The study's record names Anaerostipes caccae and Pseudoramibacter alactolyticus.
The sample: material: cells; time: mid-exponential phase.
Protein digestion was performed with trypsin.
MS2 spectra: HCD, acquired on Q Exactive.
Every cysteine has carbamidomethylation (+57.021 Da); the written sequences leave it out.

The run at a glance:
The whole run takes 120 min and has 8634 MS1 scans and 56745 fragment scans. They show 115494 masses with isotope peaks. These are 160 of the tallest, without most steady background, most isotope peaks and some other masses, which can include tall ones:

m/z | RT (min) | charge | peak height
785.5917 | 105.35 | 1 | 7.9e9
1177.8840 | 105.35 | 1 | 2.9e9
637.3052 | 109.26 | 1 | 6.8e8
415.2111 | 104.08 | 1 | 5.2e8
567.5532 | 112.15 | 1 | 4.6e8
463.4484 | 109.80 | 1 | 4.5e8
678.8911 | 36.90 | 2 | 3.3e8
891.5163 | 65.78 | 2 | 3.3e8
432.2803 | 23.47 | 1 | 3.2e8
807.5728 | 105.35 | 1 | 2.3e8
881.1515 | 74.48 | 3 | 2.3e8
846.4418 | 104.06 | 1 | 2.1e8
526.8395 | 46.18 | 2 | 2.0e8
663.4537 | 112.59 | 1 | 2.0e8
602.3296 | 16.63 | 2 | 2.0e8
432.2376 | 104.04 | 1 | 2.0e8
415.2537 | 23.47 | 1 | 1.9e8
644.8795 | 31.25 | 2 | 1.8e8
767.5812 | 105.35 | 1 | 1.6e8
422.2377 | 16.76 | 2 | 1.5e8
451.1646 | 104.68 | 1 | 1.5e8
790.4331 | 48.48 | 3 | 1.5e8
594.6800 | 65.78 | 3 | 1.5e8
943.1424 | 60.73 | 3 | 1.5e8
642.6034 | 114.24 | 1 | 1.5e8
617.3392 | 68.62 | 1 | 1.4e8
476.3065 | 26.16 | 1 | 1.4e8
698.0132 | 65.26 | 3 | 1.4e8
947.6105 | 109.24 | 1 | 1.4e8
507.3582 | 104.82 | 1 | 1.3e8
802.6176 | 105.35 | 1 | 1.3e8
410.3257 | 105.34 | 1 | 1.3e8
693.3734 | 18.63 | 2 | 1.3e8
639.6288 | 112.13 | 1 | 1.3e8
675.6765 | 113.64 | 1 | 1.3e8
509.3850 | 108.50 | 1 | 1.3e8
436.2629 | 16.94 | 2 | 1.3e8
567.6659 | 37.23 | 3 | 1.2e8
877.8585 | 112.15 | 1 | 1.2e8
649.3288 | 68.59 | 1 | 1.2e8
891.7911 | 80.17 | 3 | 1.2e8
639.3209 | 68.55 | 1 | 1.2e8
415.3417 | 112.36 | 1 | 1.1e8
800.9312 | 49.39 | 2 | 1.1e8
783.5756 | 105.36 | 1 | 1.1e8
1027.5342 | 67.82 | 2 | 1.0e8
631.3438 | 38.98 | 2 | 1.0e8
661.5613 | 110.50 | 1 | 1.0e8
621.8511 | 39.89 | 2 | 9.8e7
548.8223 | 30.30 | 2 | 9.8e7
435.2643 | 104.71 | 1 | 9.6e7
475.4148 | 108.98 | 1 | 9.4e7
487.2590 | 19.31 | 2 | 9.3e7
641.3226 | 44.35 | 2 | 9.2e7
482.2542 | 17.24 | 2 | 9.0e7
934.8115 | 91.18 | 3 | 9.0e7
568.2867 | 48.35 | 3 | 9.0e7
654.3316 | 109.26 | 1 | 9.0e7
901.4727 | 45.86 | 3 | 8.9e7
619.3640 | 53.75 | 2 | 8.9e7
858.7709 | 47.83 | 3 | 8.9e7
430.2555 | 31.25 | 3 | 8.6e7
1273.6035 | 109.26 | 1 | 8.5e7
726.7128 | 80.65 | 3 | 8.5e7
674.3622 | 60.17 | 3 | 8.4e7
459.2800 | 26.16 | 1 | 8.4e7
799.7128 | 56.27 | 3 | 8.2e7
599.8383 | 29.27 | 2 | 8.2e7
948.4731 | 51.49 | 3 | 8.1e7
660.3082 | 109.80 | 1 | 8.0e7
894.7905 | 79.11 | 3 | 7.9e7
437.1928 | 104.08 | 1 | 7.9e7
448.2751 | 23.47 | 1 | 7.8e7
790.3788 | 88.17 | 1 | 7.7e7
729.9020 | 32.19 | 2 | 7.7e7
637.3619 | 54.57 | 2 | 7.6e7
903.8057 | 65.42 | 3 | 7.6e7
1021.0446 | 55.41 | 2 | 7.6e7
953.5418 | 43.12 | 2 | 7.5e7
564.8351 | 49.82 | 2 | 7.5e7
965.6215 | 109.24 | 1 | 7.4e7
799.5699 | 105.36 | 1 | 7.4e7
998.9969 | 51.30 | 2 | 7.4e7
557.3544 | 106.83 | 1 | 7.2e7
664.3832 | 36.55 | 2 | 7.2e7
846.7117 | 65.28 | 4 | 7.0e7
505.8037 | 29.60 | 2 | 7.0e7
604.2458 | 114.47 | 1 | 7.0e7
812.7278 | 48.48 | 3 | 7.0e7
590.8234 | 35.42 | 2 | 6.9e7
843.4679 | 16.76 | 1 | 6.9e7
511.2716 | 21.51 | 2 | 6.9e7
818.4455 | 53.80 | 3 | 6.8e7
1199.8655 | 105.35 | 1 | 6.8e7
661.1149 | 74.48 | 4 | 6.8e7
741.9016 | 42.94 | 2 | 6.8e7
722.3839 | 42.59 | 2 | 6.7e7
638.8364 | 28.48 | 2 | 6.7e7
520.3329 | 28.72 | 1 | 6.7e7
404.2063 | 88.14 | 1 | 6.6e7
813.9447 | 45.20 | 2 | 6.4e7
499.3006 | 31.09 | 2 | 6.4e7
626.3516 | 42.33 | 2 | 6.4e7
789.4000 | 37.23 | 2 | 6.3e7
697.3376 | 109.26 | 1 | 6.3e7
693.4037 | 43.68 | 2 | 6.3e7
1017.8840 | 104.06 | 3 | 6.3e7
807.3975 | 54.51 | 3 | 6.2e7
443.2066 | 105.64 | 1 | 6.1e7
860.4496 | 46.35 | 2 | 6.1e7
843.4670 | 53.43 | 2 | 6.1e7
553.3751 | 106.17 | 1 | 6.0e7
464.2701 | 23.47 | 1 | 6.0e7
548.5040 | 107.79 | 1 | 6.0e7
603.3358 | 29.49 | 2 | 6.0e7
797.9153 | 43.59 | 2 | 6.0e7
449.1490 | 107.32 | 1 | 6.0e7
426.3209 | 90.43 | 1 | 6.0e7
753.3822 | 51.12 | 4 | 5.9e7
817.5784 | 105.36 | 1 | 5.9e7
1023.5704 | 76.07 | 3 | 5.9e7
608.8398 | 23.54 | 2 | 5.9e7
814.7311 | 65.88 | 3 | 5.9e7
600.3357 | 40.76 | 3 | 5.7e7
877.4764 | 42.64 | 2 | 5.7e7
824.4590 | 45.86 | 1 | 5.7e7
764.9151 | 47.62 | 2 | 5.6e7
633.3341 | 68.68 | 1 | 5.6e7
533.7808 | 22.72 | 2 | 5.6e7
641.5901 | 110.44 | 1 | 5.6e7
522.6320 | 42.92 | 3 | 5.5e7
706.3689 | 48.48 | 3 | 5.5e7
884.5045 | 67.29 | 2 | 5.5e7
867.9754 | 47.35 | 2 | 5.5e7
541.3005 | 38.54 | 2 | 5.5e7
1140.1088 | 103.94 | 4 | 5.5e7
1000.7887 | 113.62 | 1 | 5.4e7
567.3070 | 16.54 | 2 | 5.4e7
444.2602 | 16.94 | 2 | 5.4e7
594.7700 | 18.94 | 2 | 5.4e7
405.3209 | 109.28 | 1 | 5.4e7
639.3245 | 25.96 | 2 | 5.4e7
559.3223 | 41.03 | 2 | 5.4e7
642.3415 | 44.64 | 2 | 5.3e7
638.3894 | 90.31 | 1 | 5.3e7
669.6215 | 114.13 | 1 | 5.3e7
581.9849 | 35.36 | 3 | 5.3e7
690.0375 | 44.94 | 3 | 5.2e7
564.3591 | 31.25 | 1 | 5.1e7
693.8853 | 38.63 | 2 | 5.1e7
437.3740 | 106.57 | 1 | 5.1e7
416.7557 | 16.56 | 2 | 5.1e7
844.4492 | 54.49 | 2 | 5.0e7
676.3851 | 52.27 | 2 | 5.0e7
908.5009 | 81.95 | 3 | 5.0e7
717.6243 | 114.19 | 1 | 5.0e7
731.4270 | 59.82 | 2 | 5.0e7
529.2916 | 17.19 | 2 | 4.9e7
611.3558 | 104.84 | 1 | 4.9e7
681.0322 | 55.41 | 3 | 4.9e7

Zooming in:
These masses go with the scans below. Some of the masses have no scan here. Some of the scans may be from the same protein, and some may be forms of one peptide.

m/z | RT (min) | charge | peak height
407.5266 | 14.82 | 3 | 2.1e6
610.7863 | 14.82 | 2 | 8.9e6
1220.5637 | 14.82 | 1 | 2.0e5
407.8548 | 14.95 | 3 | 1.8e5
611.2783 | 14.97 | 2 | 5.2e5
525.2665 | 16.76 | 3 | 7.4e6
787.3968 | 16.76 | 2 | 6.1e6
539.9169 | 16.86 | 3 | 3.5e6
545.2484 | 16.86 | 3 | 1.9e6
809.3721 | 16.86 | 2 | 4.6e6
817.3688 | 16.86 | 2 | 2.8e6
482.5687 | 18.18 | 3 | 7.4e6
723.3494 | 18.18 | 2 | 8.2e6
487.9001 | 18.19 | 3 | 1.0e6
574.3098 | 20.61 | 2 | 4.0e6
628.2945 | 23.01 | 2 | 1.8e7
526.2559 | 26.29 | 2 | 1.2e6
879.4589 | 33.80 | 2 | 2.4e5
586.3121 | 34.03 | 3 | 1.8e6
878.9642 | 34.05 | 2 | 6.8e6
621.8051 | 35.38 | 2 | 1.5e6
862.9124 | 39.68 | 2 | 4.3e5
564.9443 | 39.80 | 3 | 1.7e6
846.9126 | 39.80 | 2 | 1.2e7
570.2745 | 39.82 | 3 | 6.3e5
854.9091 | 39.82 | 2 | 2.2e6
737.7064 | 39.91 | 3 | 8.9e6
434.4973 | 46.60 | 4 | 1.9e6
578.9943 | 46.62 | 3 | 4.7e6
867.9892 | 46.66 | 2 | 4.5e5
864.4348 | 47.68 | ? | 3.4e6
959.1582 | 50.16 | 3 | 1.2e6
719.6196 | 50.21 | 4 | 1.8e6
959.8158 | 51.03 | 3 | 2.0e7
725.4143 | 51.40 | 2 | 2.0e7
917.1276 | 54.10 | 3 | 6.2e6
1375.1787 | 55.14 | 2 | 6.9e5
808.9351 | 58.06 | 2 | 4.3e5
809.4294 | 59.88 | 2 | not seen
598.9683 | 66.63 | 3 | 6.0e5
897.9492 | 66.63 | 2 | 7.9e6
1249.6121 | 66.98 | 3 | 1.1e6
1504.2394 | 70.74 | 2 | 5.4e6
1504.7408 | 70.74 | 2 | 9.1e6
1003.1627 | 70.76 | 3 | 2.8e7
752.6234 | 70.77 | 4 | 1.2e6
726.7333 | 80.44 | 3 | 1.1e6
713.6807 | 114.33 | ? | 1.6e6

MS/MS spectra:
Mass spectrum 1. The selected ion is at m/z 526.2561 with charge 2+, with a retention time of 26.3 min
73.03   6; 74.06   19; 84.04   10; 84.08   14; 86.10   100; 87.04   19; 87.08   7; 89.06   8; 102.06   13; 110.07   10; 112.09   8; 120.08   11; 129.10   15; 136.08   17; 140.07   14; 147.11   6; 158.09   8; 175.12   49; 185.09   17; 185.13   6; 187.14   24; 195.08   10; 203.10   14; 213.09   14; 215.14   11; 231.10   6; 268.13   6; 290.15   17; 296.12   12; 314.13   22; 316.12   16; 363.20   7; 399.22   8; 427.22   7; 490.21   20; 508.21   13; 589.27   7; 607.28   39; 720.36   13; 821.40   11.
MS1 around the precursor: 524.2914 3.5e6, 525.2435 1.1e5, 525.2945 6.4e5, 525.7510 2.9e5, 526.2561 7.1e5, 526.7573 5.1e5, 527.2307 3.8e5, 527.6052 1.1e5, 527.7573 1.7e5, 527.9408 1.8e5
Fragment matches: imm T 74.06; imm E-H2O 84.04; imm L/I 86.10; a1 102.06; imm R-NH3 112.09; y1-NH3 158.09; y1 175.12; int(TI-CO) 187.14; a2 203.10; b2-H2O 213.09; int(TI) 215.14; b2 231.10; y2 290.15; b3-H2O 314.13; b4-H2O 427.22; y3-H2O 490.21; y3 508.21; y4-H2O 589.27; y4 607.28; y5 720.36; y6 821.40
Candidate sequences:
1) ETTIVW[+31.9898]DR [90%]

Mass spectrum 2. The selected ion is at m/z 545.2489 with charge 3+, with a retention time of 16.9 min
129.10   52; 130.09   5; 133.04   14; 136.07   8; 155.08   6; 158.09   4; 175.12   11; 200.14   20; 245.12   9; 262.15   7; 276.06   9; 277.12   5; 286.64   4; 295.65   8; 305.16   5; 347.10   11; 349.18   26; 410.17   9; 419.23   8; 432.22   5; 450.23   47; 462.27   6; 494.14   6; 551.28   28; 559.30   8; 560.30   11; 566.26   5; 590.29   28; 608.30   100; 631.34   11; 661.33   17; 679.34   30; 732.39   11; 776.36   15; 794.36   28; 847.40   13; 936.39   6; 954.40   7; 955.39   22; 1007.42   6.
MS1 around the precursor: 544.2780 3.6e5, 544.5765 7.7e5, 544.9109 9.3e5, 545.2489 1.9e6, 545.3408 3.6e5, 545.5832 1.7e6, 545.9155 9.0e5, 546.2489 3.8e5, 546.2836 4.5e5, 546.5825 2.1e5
Fragment matches: imm C(cam) 133.04; imm Y 136.07; y1-NH3 158.09; y1 175.12; b2 200.14; y2-NH3 245.12; y2 262.15; int(CD) 276.06; y6-H2O^2 295.65; b5^2 305.16; int(ACD) 347.10; y3 349.18; int(YVM[+15.9949]) 410.17; y4-H2O 432.22; y4 450.23; b4 462.27; int(M[+15.9949]ACD) 494.14; y5 551.28; y6-H2O 590.29; y6 608.30; y7-H2O 661.33; y7 679.34; y8-H2O 776.36; y8 794.36; y9-H2O 936.39; y9 954.40; b8 955.39; y10-H2O 1007.42
Candidate sequences:
1) AKYVM[+15.9949]ACDAGTTSSR [98%]

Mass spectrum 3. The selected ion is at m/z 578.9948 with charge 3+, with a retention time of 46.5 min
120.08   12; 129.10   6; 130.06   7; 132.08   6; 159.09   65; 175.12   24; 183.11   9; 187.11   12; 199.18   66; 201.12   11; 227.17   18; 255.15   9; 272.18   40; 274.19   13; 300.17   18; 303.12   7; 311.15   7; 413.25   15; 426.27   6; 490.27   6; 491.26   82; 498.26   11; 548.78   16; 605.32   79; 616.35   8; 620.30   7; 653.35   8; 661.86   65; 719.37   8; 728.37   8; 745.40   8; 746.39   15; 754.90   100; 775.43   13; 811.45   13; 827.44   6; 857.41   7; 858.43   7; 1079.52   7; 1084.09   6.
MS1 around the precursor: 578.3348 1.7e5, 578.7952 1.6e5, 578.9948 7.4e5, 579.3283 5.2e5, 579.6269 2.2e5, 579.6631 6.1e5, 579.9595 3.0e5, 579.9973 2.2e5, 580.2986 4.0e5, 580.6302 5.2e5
Fragment matches: imm W 159.09; y1 175.12; a2 199.18; b2 227.17; int(LW-CO) 272.18; int(LW) 300.17; b3 413.25; y8^2 491.26; y9^2 548.78; y10^2 605.32; y5 616.35; y11-NH3^2 653.35; y11^2 661.86; y6-NH3 728.37; y6 745.40; y12-NH3^2 746.39; y12^2 754.90; y13^2 811.45; y7-NH3 827.44; y9-NH3 1079.52
Candidate sequences:
1) LLWILDHVEGVRER [99%]

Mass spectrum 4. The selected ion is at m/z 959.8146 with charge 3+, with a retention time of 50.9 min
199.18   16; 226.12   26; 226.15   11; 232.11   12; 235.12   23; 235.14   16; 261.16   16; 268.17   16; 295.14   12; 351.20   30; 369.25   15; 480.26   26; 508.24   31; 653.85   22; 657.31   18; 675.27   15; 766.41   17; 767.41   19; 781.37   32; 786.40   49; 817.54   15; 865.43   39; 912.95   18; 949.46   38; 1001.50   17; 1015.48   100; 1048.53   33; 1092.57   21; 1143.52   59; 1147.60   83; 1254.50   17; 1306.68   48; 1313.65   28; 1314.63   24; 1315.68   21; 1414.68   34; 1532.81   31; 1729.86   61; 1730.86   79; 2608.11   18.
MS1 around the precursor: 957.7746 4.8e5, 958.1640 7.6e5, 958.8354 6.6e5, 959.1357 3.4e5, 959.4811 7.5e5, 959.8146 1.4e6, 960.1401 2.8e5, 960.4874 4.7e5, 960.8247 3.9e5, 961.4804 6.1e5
Fragment matches: int(GAP) 226.12; int(PH) 235.12; int(VPA) 268.17; y4 480.26; y8^2 508.24; y6 781.37; b8 786.40; y16^2 865.43; b9 949.46; y8 1015.48; b10 1048.53; y10 1143.52; b11 1147.60; y12 1313.65; b13 1315.68; y13 1414.68; y16 1729.86; y16 iso1 1730.86
Candidate sequences:
1) KVADTN[+0.9840]GVYVVPAFTGLGAPHWDAYAR selected as M+1 [90%]

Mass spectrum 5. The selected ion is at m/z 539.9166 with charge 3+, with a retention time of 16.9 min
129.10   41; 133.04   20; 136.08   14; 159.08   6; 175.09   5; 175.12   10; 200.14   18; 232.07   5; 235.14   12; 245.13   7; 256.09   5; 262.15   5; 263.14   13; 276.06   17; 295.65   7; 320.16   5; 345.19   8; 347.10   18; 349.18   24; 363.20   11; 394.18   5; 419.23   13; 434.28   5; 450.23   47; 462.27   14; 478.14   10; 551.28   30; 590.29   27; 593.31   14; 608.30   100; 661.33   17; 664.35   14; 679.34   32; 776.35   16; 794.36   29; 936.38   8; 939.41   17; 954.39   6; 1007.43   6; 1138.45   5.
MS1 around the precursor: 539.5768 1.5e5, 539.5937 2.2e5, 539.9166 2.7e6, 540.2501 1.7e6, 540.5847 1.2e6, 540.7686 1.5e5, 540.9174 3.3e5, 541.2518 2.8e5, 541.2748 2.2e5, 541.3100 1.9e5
Against scan 2, the neutral mass is about 16.00 Da lighter. The peaks in common include that scan's y2, y3, y4, y5, y6, y7, y8 and y9. Moved by the same mass: that scan's b8 to 939.41.
Fragment matches: imm C(cam) 133.04; imm Y 136.08; int(GT) 159.08; y1 175.12; b2 200.14; int(AC) 232.07; int(YV-CO) 235.14; y2-NH3 245.13; y2 262.15; int(YV) 263.14; int(CD) 276.06; y6-H2O^2 295.65; b3-H2O 345.19; int(ACD) 347.10; y3 349.18; b3 363.20; int(YVM) 394.18; a4 434.28; y4 450.23; b4 462.27; int(MACD) 478.14; y5 551.28; y6-H2O 590.29; b5 593.31; y6 608.30; y7-H2O 661.33; b6 664.35; y7 679.34; y8-H2O 776.35; y8 794.36; y9-H2O 936.38; b8 939.41; y9 954.39; y10-H2O 1007.43; y11-H2O 1138.45
Candidate sequences:
1) AKYVMACDAGTTSSR [99%]

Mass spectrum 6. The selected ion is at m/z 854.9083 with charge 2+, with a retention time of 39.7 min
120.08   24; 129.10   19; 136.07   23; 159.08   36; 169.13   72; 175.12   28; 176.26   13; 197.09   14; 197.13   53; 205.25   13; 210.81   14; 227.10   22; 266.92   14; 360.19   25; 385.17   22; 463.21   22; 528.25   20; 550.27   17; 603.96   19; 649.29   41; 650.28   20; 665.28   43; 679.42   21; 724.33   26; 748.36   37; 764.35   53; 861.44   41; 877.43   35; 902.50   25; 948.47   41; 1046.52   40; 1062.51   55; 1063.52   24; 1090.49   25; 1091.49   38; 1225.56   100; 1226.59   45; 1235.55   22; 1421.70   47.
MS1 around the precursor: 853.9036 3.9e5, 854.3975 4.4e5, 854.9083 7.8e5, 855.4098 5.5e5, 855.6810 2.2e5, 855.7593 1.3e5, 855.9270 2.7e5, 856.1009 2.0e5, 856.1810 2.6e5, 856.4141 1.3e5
Fragment matches: imm Y 136.07; b2 159.08; int(PV-CO) 169.13; y1 175.12; int(PV) 197.13; int(EP) 227.10; int(PVY) 360.19; b4 385.17; y3 463.21; y4 665.28; y5 764.35; y6 877.43; y7 948.47; y8 1062.51; y9 1225.56; y11 1421.70
Candidate sequences:
1) TGEPVYNAIVW[+15.9949]QCR [70%]

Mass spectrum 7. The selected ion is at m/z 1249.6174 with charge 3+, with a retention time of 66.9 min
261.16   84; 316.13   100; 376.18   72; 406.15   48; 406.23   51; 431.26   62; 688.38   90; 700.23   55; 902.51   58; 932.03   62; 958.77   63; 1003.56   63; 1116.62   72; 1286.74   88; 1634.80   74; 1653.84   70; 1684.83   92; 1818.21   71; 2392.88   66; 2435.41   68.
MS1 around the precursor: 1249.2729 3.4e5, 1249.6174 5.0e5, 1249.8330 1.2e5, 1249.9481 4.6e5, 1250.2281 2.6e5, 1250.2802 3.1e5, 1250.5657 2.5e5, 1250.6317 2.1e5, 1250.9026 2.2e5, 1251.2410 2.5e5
Fragment matches: y3 261.16; y5 431.26; y7 688.38; y9 902.51; y10 1003.56; y13 1286.74
Candidate sequences:
1) NTYGTGCFLLM[+15.9949]NTGEEPVKSENGLLTTIAWGLGGK selected as M+2 [45%]
2) NTYGTGCFLLM[+15.9949]NTGEEPVKSEN[+0.9840]GLLTTIAWGLGGK selected as M+1 [5%]

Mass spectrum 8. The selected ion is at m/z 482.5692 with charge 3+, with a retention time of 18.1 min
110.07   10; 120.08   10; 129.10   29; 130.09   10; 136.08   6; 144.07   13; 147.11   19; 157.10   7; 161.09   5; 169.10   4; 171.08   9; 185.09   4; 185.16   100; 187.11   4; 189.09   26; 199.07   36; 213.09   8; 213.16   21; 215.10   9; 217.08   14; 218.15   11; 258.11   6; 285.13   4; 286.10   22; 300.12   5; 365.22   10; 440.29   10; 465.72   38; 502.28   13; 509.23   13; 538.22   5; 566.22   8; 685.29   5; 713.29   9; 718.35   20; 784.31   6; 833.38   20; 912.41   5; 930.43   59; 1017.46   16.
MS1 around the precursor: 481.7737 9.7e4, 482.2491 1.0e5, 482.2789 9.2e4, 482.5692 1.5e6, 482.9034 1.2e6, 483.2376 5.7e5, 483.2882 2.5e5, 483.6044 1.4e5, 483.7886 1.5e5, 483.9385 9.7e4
Fragment matches: imm H 110.07; imm F 120.08; y1-H2O 129.10; y1-NH3 130.09; y1 147.11; int(SP-CO) 157.10; int(TS-CO) 161.09; int(TS-H2O) 171.08; int(SP) 185.09; a2 185.16; int(VD-CO) 187.11; int(TS) 189.09; int(DT-H2O) 199.07; int(PD) 213.09; b2 213.16; int(VD) 215.10; int(DT) 217.08; y2 218.15; int(HF) 285.13; int(SPD) 300.12; y3 365.22; y8^2 465.72; y4 502.28; y9^2 509.23; int(PDSEH) 566.22; int(PDSEHF) 713.29; y6 718.35; y7 833.38; y8-H2O 912.41; y8 930.43; y9 1017.46
Candidate sequences:
1) LVDTSPDSEHFAK [99%]

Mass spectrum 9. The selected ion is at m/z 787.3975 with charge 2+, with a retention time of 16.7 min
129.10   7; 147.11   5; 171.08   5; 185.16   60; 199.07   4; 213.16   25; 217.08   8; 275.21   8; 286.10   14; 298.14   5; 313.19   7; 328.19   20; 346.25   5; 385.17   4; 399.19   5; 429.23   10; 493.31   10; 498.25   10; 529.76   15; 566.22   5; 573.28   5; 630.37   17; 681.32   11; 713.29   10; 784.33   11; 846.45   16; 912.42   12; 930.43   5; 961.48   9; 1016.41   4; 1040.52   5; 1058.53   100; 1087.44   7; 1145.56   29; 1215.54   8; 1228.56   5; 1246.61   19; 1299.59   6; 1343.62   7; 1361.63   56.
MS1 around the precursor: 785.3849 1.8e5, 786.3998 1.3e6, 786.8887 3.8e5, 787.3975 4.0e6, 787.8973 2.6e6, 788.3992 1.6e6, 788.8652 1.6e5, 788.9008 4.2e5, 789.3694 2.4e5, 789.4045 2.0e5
Relative to scan 8, this peptide measures about 128.09 Da heavier. Recurring here: scan 8's b2 and y1. Shifted by that mass: that scan's y2 to 346.25 (y3 here), y3 to 493.31 (y4 here), y4 to 630.37 (y5 here), y6 to 846.45 (y7 here), y7 to 961.48 (y8 here).
Fragment matches: y1-H2O 129.10; y1 147.11; a2 185.16; int(DT-H2O) 199.07; b2 213.16; int(DT) 217.08; y2 275.21; b3 328.19; y3 346.25; b4 429.23; y4 493.31; b5-H2O 498.25; y9^2 529.76; int(PDSEH) 566.22; y10^2 573.28; y5 630.37; y12^2 681.32; int(PDSEHF) 713.29; y7 846.45; y8 961.48; y9-H2O 1040.52; y9 1058.53; y10 1145.56; b11 1228.56; y11 1246.61; b12 1299.59; y12-H2O 1343.62; y12 1361.63
Candidate sequences:
1) LVDTSPDSEHFAKK [99%]

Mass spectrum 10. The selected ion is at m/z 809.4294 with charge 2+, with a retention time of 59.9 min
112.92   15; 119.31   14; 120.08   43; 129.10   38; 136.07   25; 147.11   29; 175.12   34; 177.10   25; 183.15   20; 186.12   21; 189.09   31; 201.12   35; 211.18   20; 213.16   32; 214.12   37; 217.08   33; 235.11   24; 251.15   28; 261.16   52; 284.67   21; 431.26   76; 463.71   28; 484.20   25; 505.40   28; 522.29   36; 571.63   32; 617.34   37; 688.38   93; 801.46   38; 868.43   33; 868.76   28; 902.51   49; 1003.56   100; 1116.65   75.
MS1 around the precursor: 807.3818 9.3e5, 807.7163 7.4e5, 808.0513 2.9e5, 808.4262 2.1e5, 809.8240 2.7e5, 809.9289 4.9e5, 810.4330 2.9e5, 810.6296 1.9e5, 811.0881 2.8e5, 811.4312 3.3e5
Fragment matches: y1-H2O 129.10; y1 147.11; y2-H2O 186.12; a2 189.09; b2 217.08; y3 261.16; y5 431.26; b5-H2O 484.20; y6 617.34; y7 688.38; y8 801.46; y9 902.51; y10 1003.56; y11 1116.65
Candidate sequences:
1) SEN[+0.9840]GLLTTIAWGLGGK [90%]

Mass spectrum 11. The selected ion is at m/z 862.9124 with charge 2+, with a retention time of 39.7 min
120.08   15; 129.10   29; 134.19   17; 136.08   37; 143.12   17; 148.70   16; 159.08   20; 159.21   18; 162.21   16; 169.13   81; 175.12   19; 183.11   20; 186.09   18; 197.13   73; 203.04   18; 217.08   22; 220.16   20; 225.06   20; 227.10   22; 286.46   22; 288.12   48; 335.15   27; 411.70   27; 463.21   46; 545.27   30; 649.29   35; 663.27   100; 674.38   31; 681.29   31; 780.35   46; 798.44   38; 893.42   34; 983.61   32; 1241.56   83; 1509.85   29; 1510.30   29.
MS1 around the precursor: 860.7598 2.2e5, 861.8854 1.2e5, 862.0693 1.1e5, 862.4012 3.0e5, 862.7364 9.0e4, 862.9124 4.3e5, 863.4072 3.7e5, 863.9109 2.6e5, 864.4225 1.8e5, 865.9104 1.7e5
Fragment matches: imm Y 136.08; b2 159.08; y1 175.12; b3 288.12; y2 335.15; y3 463.21; int(PVYNA) 545.27; y4-H2O 663.27; y4 681.29; y5 780.35; y6 893.42; y9 1241.56
Candidate sequences:
1) TGEPVYNAIVW[+31.9898]QCR [85%]

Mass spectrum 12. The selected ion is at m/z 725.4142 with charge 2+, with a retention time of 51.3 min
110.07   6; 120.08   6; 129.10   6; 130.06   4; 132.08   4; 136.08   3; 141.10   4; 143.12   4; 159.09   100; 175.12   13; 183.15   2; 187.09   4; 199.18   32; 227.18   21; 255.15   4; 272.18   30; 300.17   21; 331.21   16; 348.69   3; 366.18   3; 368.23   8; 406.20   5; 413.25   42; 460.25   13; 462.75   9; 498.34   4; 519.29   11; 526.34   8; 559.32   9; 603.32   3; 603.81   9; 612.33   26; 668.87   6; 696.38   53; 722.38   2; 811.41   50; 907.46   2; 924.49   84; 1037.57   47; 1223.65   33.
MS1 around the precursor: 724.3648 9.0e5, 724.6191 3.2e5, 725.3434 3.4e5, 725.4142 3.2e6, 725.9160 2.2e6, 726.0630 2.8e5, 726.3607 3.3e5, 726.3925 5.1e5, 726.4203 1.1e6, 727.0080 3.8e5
Against scan 3, the neutral mass is about 285.15 Da lighter. The peaks in common include that scan's b2, b3 and y1. Moved by the same mass, divided by the ion's charge: that scan's y5 to 331.21 (y3 here), y6 to 460.25 (y4 here), y8^2 to 348.69 (y6^2 here), y9^2 to 406.20 (y7^2 here), y10^2 to 462.75 (y8^2 here).
Fragment matches: imm H 110.07; imm W 159.09; y1 175.12; a2 199.18; b2 227.18; int(LW-CO) 272.18; int(LW) 300.17; y3 331.21; y6^2 348.69; int(LDH) 366.18; y7^2 406.20; b3 413.25; y4 460.25; y8^2 462.75; a4 498.34; y9^2 519.29; b4 526.34; y5 559.32; y10-H2O^2 603.32; y10-NH3^2 603.81; y10^2 612.33; y11^2 668.87; y6 696.38; y7 811.41; y8-NH3 907.46; y8 924.49; y9 1037.57; y10 1223.65
Candidate sequences:
1) LLWILDHVEGVR [99%]

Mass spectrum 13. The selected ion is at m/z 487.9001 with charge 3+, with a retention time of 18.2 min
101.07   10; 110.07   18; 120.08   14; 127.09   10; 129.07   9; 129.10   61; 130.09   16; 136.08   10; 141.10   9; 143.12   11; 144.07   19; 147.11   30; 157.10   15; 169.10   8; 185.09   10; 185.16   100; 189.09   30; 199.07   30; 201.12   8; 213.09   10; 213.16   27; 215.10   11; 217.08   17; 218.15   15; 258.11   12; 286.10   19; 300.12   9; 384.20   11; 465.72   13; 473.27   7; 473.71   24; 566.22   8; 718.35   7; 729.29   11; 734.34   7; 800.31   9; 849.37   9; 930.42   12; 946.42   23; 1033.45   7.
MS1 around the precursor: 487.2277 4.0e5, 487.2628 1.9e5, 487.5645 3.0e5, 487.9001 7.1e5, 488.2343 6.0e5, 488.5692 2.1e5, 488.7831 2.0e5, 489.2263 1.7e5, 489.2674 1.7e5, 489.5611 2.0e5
Against scan 8, the neutral mass is about 15.99 Da heavier. Recurring here: that scan's b2, y1 and y2. Shifted by that mass, divided by the ion's charge: scan 8's y6 to 734.34, y7 to 849.37, y8 to 946.42, y8^2 to 473.71, y9 to 1033.45.
Fragment matches: imm H 110.07; imm F 120.08; y1-H2O 129.10; y1-NH3 130.09; y1 147.11; int(SP-CO) 157.10; int(SP) 185.09; a2 185.16; int(TS) 189.09; int(DT-H2O) 199.07; y2-NH3 201.12; int(PD) 213.09; b2 213.16; int(VD) 215.10; int(DT) 217.08; y2 218.15; int(SPD) 300.12; y8^2 473.71; y6 734.34; y7 849.37; y8 946.42; y9 1033.45
Candidate sequences:
1) LVDTSPDSEH[+15.9949]FAK [70%]

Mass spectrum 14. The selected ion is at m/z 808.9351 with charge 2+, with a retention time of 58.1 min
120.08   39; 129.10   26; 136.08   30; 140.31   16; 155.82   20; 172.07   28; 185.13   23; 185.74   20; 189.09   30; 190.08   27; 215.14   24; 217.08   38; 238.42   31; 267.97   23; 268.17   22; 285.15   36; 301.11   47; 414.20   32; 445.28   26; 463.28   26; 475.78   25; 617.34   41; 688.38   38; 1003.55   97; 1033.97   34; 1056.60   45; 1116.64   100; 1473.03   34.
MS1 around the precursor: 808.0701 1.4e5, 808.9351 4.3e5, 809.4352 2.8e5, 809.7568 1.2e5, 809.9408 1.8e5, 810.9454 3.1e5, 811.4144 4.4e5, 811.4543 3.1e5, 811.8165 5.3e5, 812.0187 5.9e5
Compared with scan 10, the neutral mass is about 0.99 Da lighter. The peaks in common include scan 10's b2, y6, y7, y10 and y11.
Fragment matches: y1-H2O 129.10; a2 189.09; b2 217.08; int(NGL) 285.15; int(ENG) 301.11; int(ENGL) 414.20; y6 617.34; y7 688.38; y10 1003.55; y11 1116.64
Candidate sequences:
1) SENGLLTTIAWGLGGK [90%]

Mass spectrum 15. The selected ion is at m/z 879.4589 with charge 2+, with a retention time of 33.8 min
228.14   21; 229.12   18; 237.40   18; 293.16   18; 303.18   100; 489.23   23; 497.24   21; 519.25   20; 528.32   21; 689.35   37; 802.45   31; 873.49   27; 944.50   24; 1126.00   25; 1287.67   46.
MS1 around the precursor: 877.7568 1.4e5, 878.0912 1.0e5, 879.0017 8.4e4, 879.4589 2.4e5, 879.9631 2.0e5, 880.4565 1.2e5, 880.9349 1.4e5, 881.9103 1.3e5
Fragment matches: b2 228.14; y2 303.18; y4 519.25; y6 689.35; y7 802.45; y8 873.49; y9 944.50; y12 1287.67
Candidate sequences:
1) INATAEDVAAIGITN[+0.9840]QR [98%]

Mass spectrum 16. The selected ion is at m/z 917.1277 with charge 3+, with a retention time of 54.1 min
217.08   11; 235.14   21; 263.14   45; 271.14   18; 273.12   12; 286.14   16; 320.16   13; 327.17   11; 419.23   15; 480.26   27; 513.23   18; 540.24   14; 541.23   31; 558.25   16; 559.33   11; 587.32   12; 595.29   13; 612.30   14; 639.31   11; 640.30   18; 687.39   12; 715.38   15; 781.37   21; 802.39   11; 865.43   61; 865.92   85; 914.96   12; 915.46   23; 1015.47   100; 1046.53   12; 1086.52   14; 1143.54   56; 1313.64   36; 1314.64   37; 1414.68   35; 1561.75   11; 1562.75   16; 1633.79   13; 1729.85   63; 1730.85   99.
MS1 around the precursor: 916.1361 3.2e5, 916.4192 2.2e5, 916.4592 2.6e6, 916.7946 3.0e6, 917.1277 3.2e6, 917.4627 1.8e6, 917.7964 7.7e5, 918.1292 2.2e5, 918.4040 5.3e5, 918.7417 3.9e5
Fragment matches: int(DT) 217.08; int(VY-CO) 235.14; int(VY) 263.14; int(NGV) 271.14; int(TNG) 273.12; b3 286.14; int(GVY) 320.16; int(GVYV) 419.23; y4 480.26; b6-H2O 540.24; b6-NH3 541.23; b6 558.25; int(PAFTGL) 587.32; y5 595.29; b7-H2O 639.31; b7-NH3 640.30; y6 781.37; b8-H2O 802.39; y16^2 865.43; y16^2 iso1 865.92; y17^2 914.96; y17^2 iso1 915.46; y8 1015.47; y9 1086.52; y10 1143.54; y12 1313.64; y12 iso1 1314.64; y13 1414.68; y14 1561.75; y14 iso1 1562.75; y16 1729.85; y16 iso1 1730.85
Candidate sequences:
1) VADTNGVYVVPAFTGLGAPHWDAYAR selected as M+2 [99%]

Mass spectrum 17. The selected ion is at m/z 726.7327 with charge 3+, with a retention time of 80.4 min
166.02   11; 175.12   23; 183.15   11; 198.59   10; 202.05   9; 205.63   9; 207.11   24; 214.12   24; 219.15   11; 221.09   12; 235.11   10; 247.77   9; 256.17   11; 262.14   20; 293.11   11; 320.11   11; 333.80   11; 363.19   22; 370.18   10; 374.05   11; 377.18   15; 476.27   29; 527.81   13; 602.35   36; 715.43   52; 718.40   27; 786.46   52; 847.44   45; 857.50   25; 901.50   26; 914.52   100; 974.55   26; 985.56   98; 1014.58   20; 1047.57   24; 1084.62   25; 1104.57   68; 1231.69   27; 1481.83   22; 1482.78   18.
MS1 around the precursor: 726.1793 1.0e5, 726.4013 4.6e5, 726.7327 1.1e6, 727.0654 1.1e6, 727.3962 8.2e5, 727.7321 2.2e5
Fragment matches: y1 175.12; int(YA-CO) 207.11; b2 214.12; int(YA) 235.11; int(AAI) 256.17; b3 377.18; y4 602.35; y5 715.43; y6 786.46; y7 857.50; y17^2 901.50; y8 914.52; y9 985.56; y10 1084.62; y11 1231.69
Candidate sequences:
1) VNYALEGSIFVAGAAIQWLR [99%]

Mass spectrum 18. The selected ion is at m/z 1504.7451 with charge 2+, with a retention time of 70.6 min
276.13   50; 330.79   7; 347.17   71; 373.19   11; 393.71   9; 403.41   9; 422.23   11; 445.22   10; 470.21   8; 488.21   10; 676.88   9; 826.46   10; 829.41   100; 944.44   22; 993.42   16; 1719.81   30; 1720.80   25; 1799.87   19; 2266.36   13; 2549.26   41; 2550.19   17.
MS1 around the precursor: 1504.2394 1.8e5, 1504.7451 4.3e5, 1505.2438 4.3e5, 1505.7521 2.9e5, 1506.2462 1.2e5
Fragment matches: b2 276.13; b3 347.17; int(PGFA) 373.19; y4 422.23; int(PGFAD) 488.21; y7 829.41; y8 944.44
Candidate sequences:
1) FQAIPGFADYVQDNTGLILDPYFSSTK selected as M+1 [40%]
2) FQAIPGFADYVQDN[+0.9840]TGLILDPYFSSTK [15%]

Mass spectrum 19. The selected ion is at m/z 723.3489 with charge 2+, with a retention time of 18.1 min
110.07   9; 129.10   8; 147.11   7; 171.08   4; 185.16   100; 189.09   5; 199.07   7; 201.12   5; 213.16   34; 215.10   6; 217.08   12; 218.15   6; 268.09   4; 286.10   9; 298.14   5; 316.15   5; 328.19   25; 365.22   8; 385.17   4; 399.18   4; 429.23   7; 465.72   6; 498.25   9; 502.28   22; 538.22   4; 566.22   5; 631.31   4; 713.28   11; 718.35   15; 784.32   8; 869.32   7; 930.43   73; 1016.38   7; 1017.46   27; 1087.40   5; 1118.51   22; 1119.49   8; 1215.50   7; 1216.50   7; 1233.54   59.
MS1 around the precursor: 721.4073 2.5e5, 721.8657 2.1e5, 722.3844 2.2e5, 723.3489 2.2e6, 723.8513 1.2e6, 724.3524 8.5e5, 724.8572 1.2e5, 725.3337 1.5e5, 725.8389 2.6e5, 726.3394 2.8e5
Same neutral mass as scan 8, in a different charge state and at about the same time. Shared peaks include that scan's y1, y2, y3, y4, y6, y8, y8^2 and y9.
Fragment matches: imm H 110.07; y1-H2O 129.10; y1 147.11; int(TS-H2O) 171.08; a2 185.16; int(TS) 189.09; int(DT-H2O) 199.07; y2-NH3 201.12; b2 213.16; int(VD) 215.10; int(DT) 217.08; y2 218.15; int(VDT-H2O) 298.14; int(VDT) 316.15; b3 328.19; y3 365.22; b4 429.23; y8^2 465.72; b5-H2O 498.25; y4 502.28; int(PDSEH) 566.22; y5 631.31; int(PDSEHF) 713.28; y6 718.35; y8 930.43; y9 1017.46; y10 1118.51; y11-NH3 1216.50; y11 1233.54
Candidate sequences:
1) LVDTSPDSEHFAK [99%]

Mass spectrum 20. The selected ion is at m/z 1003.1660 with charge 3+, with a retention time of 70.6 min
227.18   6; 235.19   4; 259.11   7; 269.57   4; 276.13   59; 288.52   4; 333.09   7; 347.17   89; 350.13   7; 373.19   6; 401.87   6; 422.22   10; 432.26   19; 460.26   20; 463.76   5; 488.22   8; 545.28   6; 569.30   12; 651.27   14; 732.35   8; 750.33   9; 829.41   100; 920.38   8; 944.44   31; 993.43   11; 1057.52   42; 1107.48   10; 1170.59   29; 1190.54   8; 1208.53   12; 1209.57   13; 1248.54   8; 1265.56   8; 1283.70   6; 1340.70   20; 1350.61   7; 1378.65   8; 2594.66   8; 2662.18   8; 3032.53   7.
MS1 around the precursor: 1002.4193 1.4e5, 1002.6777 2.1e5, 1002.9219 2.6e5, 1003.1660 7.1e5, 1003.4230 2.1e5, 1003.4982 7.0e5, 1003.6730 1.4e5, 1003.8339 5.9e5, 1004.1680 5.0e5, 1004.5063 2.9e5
Fragment matches: int(LI) 227.18; b2-NH3 259.11; b2 276.13; b3 347.17; int(ADY) 350.13; int(PGFA) 373.19; y4 422.22; a4 432.26; b4 460.26; int(PGFAD) 488.22; y5 569.30; int(PGFADY) 651.27; y6 732.35; y7 829.41; y8 944.44; y9 1057.52; y10 1170.59; b11 1209.57; y11 1283.70; y12 1340.70
Candidate sequences:
1) FQAIPGFADYVQDNTGLILDPYFSSTK [99%]

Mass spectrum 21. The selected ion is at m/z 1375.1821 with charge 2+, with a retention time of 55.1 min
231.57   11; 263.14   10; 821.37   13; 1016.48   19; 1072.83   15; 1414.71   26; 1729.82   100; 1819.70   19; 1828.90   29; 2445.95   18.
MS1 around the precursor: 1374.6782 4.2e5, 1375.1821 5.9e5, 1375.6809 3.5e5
Fragment matches: int(VY) 263.14; b8 821.37; y13 1414.71; y16 1729.82; y17 1828.90
Candidate sequences:
1) VADTN[+0.9840]GVYVVPAFTGLGAPHWDAYAR selected as M+1 [55%]

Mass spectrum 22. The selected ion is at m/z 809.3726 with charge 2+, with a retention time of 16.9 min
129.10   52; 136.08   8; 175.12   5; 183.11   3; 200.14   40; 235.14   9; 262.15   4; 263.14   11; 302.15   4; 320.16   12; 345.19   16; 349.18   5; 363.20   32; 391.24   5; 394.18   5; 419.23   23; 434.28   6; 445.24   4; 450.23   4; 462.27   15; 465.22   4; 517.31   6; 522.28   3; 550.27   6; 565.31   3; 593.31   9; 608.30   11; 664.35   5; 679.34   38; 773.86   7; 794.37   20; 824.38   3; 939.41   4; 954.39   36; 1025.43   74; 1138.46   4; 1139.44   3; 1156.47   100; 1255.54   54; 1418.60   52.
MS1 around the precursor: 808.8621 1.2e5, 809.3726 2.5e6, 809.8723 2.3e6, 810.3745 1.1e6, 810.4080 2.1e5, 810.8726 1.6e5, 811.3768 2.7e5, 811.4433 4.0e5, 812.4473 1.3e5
Same neutral mass as scan 5, at another charge and at about the same time. Recurring here: scan 5's y1, y2, y3, y4, y6, y7, y8 and y9.
Fragment matches: imm Y 136.08; y1 175.12; b2-NH3 183.11; b2 200.14; int(YV-CO) 235.14; y2 262.15; int(YV) 263.14; int(VMA) 302.15; b3-H2O 345.19; y3 349.18; b3 363.20; int(KYV) 391.24; int(YVM) 394.18; a4 434.28; b4-NH3 445.24; y4 450.23; b4 462.27; int(YVMA) 465.22; b5 593.31; y6 608.30; b6 664.35; y7 679.34; y14^2 773.86; y8 794.37; b7 824.38; b8 939.41; y9 954.39; y10 1025.43; y11-H2O 1138.46; y11-NH3 1139.44; y11 1156.47; y12 1255.54; y13 1418.60
Candidate sequences:
1) AKYVMACDAGTTSSR [99%]

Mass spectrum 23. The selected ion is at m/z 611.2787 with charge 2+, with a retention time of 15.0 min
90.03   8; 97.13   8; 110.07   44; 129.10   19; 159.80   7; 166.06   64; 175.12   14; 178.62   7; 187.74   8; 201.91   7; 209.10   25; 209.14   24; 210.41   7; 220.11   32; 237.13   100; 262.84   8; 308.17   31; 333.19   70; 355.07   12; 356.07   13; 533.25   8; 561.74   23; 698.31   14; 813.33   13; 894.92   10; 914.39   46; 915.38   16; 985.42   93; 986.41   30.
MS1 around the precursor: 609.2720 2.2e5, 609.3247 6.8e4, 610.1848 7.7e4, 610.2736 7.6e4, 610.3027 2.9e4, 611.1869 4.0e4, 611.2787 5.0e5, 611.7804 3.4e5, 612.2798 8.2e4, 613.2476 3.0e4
Fragment matches: imm H 110.07; y1 175.12; int(HA) 209.10; a2 209.14; b2 237.13; b3 308.17; y3 333.19; y10^2 561.74; y6 698.31; y7 813.33; y8 914.39; y9 985.42
Candidate sequences:
1) VHATDYSN[+0.9840]ASR [98%]

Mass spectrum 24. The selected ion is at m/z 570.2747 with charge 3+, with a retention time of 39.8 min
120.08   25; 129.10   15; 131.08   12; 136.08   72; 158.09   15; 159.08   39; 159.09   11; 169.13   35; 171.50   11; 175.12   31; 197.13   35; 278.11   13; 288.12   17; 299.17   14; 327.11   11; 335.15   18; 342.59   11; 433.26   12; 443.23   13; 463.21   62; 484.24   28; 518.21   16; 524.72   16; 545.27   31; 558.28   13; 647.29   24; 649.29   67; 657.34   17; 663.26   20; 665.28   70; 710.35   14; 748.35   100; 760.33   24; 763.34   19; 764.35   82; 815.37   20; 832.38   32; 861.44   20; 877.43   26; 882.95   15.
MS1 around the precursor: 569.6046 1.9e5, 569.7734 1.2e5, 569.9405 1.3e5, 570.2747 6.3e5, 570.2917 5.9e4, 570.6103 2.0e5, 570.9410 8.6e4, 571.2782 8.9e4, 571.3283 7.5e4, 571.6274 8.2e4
Against scan 11, this peptide measures about 16.01 Da lighter. The peaks in common include scan 11's b2, b3, y1, y2 and y3. Moved by the same mass: that scan's y4 to 665.28, y5 to 764.35, y6 to 877.43.
Fragment matches: a2 131.08; imm Y 136.08; y1-NH3 158.09; b2 159.08; int(PV-CO) 169.13; y1 175.12; int(PV) 197.13; int(YN) 278.11; b3 288.12; int(NAI) 299.17; y2 335.15; y3 463.21; b5 484.24; int(PVYNA) 545.27; y4 665.28; y5 764.35; b8-NH3 815.37; b8 832.38; y6 877.43
Candidate sequences:
1) TGEPVYNAIVW[+15.9949]QCR [70%]

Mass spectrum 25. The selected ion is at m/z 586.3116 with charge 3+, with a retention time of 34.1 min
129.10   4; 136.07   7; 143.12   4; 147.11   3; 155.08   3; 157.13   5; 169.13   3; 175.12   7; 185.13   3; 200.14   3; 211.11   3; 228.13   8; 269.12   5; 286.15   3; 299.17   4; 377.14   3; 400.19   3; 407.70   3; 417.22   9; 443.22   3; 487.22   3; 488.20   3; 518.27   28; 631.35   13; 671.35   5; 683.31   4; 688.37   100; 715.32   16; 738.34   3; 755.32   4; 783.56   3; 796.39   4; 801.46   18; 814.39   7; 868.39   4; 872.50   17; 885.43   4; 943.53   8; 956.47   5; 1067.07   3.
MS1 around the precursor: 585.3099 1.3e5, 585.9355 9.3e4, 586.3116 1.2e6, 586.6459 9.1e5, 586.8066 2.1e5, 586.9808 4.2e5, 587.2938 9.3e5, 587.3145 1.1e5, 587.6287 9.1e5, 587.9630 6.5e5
Relative to scan 15, this peptide measures about 0.99 Da lighter. Shared peaks include scan 15's b2. Shifted by that mass: scan 15's y4 to 518.27, y6 to 688.37, y7 to 801.46, y8 to 872.50.
Fragment matches: int(AI-CO) 157.13; y1 175.12; int(AI) 185.13; a2 200.14; b2-NH3 211.11; b2 228.13; y2-NH3 286.15; b3 299.17; y3-NH3 400.19; y3 417.22; y4 518.27; y5 631.35; y6-NH3 671.35; y6 688.37; b7 715.32; b8-H2O 796.39; y7 801.46; b8 814.39; y8 872.50; b9 885.43; y9 943.53; b10 956.47
Candidate sequences:
1) INATAEDVAAIGITNQR [99%]

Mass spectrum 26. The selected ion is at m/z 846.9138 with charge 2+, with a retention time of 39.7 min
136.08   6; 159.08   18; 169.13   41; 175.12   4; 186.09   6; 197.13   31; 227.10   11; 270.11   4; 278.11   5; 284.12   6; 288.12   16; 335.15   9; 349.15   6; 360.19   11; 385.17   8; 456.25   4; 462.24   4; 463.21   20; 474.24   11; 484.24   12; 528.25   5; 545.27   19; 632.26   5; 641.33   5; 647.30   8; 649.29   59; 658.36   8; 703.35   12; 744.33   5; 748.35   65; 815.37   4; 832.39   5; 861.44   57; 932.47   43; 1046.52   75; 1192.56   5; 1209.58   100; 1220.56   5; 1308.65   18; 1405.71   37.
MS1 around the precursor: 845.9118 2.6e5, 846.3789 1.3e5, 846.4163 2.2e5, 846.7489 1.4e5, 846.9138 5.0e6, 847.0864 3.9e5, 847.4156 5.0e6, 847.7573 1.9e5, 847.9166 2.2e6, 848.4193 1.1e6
Relative to scan 11, this peptide measures about 32.00 Da lighter. The peaks in common include that scan's b2, b3, y1, y2 and y3. Moved by the same mass: scan 11's y4 to 649.29, y5 to 748.35, y6 to 861.44, y9 to 1209.58.
Fragment matches: imm Y 136.08; b2 159.08; int(PV-CO) 169.13; y1 175.12; int(NA) 186.09; int(PV) 197.13; int(EP) 227.10; b3-H2O 270.11; int(YN) 278.11; int(GEP) 284.12; b3 288.12; y2 335.15; int(YNA) 349.15; int(PVY) 360.19; b4 385.17; a5 456.25; y3 463.21; int(PVYN) 474.24; b5 484.24; int(PVYNA) 545.27; y4-NH3 632.26; b6 647.30; y4 649.29; int(PVYNAI) 658.36; y11^2 703.35; y5 748.35; b8 832.39; y6 861.44; y7 932.47; y8 1046.52; y9-NH3 1192.56; y9 1209.58; y10 1308.65; y11 1405.71
Candidate sequences:
1) TGEPVYNAIVWQCR [99%]

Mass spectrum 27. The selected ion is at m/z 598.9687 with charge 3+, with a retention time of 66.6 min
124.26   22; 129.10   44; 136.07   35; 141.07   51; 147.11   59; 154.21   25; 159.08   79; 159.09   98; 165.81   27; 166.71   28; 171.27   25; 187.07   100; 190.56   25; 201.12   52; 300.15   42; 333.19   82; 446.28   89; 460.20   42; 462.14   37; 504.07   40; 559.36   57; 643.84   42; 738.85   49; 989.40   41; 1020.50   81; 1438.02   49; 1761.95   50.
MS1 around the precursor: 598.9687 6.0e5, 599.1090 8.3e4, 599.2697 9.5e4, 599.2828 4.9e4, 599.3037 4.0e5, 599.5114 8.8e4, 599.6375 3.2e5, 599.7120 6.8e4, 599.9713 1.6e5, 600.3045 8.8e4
Fragment matches: y1-H2O 129.10; y1 147.11; a2 159.08; imm W 159.09; b2 187.07; int(TV) 201.12; b3 300.15; y2 333.19; y3 446.28; int(CWL) 460.20; int(DCW) 462.14; y4 559.36; y7 1020.50
Candidate sequences:
1) GELAFGTVDCWLLWK [99%]

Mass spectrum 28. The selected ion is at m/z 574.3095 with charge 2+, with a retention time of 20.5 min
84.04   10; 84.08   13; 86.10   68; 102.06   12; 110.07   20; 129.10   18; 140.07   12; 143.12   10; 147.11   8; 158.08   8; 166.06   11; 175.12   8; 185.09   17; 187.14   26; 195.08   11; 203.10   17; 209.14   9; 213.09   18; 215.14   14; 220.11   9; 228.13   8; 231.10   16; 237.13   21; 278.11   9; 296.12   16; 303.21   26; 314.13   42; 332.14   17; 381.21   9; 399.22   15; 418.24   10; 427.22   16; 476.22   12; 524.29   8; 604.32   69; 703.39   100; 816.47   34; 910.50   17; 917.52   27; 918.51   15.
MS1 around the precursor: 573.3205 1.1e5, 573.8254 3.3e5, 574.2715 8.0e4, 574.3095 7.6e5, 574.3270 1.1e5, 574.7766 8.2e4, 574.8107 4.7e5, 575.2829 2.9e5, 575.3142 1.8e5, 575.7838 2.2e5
Relative to scan 1, the neutral mass is about 96.11 Da heavier. Shared peaks include that scan's b2. Moved by the same mass: that scan's y3 to 604.32 (y4 here), y4 to 703.39 (y5 here), y5 to 816.47 (y6 here), y6 to 917.52 (y7 here).
Fragment matches: imm E-H2O 84.04; imm K-NH3 84.08; imm L/I 86.10; a1 102.06; y1-H2O 129.10; y1 147.11; int(TI-CO) 187.14; a2 203.10; b2-H2O 213.09; int(TI) 215.14; b2 231.10; y2 303.21; b3-H2O 314.13; b3 332.14; y3 418.24; b4-H2O 427.22; y4 604.32; y5 703.39; y6 816.47; y7 917.52
Candidate sequences:
1) ETTIVWDRK [99%]

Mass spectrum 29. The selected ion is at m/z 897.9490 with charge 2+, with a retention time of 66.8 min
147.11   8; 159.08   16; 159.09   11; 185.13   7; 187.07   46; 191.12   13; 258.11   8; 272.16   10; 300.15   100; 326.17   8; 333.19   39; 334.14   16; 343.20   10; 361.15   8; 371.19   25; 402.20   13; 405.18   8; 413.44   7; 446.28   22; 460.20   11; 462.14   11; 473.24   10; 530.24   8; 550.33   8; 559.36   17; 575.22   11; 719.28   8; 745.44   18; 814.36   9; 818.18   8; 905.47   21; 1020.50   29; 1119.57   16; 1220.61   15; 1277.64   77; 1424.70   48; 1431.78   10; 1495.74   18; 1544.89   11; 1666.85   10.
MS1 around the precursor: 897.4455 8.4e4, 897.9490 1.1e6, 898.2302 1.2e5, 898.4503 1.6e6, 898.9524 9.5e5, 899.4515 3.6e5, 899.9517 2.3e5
The same neutral mass as scan 27, in a different charge state and at about the same time. The peaks in common include that scan's b2, b3, y1, y2, y3, y4 and y7.
Fragment matches: y1 147.11; a2 159.08; imm W 159.09; int(LA) 185.13; b2 187.07; a3 272.16; b3 300.15; y2 333.19; a4 343.20; b4 371.19; y3 446.28; int(CWL) 460.20; int(DCW) 462.14; y4 559.36; int(DCWL) 575.22; y5 745.44; y6 905.47; y7 1020.50; y8 1119.57; y9 1220.61; y10 1277.64; y11 1424.70; y12 1495.74
Candidate sequences:
1) GELAFGTVDCWLLWK [99%]

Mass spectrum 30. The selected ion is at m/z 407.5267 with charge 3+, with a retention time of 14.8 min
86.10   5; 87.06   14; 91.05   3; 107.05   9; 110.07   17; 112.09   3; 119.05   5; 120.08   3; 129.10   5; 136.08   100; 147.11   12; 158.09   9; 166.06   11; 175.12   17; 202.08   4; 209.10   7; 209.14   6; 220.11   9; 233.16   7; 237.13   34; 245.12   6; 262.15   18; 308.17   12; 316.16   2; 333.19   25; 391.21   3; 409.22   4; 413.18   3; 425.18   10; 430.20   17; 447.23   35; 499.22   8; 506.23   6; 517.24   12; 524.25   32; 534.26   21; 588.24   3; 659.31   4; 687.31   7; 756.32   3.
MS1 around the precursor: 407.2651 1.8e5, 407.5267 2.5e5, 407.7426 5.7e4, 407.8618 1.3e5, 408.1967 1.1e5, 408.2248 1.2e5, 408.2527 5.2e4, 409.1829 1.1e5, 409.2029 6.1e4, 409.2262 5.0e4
Relative to scan 23, this peptide measures about 0.98 Da lighter. Recurring here: that scan's b2, b3, y1 and y3.
Fragment matches: imm N 87.06; imm H 110.07; imm R-NH3 112.09; imm Y 136.08; y1-NH3 158.09; y1 175.12; int(SN) 202.08; int(HA) 209.10; a2 209.14; b2 237.13; y2-NH3 245.12; y2 262.15; b3 308.17; y3-NH3 316.16; y3 333.19; b4-H2O 391.21; b4 409.22; int(HATD) 425.18; y4-NH3 430.20; y4 447.23; b5-H2O 506.23; y5-NH3 517.24; b5 524.25; y5 534.26; b6 687.31
Candidate sequences:
1) VHATDYSNASR [99%]

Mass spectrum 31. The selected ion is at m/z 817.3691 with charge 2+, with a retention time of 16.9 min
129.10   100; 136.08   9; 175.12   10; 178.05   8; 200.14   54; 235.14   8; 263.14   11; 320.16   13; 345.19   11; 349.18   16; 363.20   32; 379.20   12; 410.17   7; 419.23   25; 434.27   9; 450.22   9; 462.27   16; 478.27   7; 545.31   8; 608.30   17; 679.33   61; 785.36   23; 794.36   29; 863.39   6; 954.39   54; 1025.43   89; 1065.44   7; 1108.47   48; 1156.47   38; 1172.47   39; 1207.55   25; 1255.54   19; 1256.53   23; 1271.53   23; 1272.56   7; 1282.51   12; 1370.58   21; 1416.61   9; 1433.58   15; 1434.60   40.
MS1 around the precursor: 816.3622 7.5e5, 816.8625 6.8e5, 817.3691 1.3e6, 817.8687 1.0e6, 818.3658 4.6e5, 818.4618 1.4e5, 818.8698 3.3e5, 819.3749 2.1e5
Same neutral mass as scan 2, in a different charge state and at about the same time. Shared peaks include that scan's b4, y1, y3, y4, y6, y7, y8 and y9.
Fragment matches: imm Y 136.08; y1 175.12; b2 200.14; int(YV-CO) 235.14; int(YV) 263.14; b3-H2O 345.19; y3 349.18; b3 363.20; int(YVM[+15.9949]) 410.17; a4 434.27; y4 450.22; b4 462.27; b5-CH4SO 545.31; y6 608.30; y7 679.33; p-CH4SO^2 785.36; y8 794.36; y9 954.39; y10 1025.43; b10-H2O 1065.44; y11-CH4SO 1108.47; y11 1172.47; y12 1271.53; y13 1434.60
Candidate sequences:
1) AKYVM[+15.9949]ACDAGTTSSR [99%]

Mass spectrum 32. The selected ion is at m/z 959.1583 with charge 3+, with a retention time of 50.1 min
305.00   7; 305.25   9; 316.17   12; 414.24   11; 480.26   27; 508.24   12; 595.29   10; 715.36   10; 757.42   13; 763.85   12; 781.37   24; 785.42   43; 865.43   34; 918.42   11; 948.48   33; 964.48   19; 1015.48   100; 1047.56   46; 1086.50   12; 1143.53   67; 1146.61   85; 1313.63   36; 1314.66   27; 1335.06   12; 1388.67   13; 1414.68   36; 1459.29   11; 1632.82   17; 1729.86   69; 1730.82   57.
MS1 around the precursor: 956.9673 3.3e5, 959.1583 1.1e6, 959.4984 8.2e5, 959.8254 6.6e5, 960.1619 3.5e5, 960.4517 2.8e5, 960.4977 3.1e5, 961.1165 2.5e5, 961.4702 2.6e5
Fragment matches: int(PAF) 316.17; b4 414.24; y4 480.26; y8^2 508.24; y5 595.29; a8 757.42; y6 781.37; b8 785.42; y16^2 865.43; y7 918.42; b9 948.48; y18^2 964.48; y8 1015.48; b10 1047.56; y9 1086.50; y10 1143.53; b11 1146.61; y12 1313.63; y13 1414.68; y15 1632.82; y16 1729.86
Candidate sequences:
1) KVADTNGVYVVPAFTGLGAPHWDAYAR [99%]

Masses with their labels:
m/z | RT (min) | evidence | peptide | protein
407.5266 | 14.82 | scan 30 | VHATDYSNASR | glpK
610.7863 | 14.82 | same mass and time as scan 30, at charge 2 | VHATDYSNASR | glpK
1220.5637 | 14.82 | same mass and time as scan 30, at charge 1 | VHATDYSNASR | glpK
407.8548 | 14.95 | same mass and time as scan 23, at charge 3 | VHATDYSN[+0.9840]ASR | glpK
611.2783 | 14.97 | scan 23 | VHATDYSN[+0.9840]ASR | glpK
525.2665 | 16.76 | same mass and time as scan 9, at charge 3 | LVDTSPDSEHFAKK | glpK
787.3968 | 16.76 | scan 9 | LVDTSPDSEHFAKK | glpK
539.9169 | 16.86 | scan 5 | AKYVMACDAGTTSSR | glpK
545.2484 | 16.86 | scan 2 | AKYVM[+15.9949]ACDAGTTSSR | glpK
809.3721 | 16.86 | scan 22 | AKYVMACDAGTTSSR | glpK
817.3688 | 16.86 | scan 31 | AKYVM[+15.9949]ACDAGTTSSR | glpK
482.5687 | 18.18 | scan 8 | LVDTSPDSEHFAK | glpK
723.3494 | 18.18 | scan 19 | LVDTSPDSEHFAK | glpK
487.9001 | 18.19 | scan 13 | LVDTSPDSEH[+15.9949]FAK (uncertain) | glpK, if the peptide is right
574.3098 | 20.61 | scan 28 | ETTIVWDRK | glpK
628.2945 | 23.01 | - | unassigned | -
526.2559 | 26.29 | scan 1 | ETTIVW[+31.9898]DR | glpK
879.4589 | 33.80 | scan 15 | INATAEDVAAIGITN[+0.9840]QR | glpK
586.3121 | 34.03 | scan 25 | INATAEDVAAIGITNQR | glpK
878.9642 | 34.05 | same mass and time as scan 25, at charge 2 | INATAEDVAAIGITNQR | glpK
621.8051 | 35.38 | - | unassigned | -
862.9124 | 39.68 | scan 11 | TGEPVYNAIVW[+31.9898]QCR | glpK
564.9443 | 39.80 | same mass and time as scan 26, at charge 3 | TGEPVYNAIVWQCR | glpK
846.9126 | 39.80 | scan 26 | TGEPVYNAIVWQCR | glpK
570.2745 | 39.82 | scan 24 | TGEPVYNAIVW[+15.9949]QCR (uncertain) | glpK, if the peptide is right
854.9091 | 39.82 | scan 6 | TGEPVYNAIVW[+15.9949]QCR (uncertain) | glpK, if the peptide is right
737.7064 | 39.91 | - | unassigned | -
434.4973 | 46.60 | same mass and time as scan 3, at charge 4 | LLWILDHVEGVRER | glpK
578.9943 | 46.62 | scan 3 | LLWILDHVEGVRER | glpK
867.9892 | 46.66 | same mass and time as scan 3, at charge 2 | LLWILDHVEGVRER | glpK
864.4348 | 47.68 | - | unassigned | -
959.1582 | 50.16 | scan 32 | KVADTNGVYVVPAFTGLGAPHWDAYAR | glpK
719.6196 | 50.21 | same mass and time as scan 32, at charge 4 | KVADTNGVYVVPAFTGLGAPHWDAYAR | glpK
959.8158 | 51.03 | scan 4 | KVADTN[+0.9840]GVYVVPAFTGLGAPHWDAYAR selected as M+1 | glpK
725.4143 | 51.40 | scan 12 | LLWILDHVEGVR | glpK
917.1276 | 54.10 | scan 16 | VADTNGVYVVPAFTGLGAPHWDAYAR selected as M+2 | glpK
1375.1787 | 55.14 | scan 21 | VADTN[+0.9840]GVYVVPAFTGLGAPHWDAYAR selected as M+1 (uncertain) | glpK, if the peptide is right
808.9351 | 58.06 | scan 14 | SENGLLTTIAWGLGGK | glpK
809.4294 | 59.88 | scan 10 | SEN[+0.9840]GLLTTIAWGLGGK | glpK
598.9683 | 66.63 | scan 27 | GELAFGTVDCWLLWK | glpK
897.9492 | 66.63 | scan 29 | GELAFGTVDCWLLWK | glpK
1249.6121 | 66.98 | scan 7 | NTYGTGCFLLM[+15.9949]NTGEEPVKSENGLLTTIAWGLGGK selected as M+2 (only a guess) | glpK, if the peptide is right
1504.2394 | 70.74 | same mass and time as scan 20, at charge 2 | FQAIPGFADYVQDNTGLILDPYFSSTK | glpK
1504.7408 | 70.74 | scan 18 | FQAIPGFADYVQDNTGLILDPYFSSTK selected as M+1 (only a guess) | glpK, if the peptide is right
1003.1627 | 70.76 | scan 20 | FQAIPGFADYVQDNTGLILDPYFSSTK | glpK
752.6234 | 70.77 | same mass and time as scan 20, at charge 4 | FQAIPGFADYVQDNTGLILDPYFSSTK | glpK
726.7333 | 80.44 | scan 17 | VNYALEGSIFVAGAAIQWLR | glpK
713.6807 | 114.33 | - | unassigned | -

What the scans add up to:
- Scans 1, 2, 3, 4, 5, 8, 9, 10, 11, 12, 14, 15, 16, 17, 19, 20, 22, 23, 25, 26, 27, 28, 29, 30, 31 and 32: 16 peptides of Glycerol kinase (glpK, E6MJW5). These scans cover residues 2-16, 66-105, 114-154, 158-172, 178-188, 280-315 and 320-359 of its 502 residues. Scans 6, 7, 13, 18, 21 and 24 may belong here too.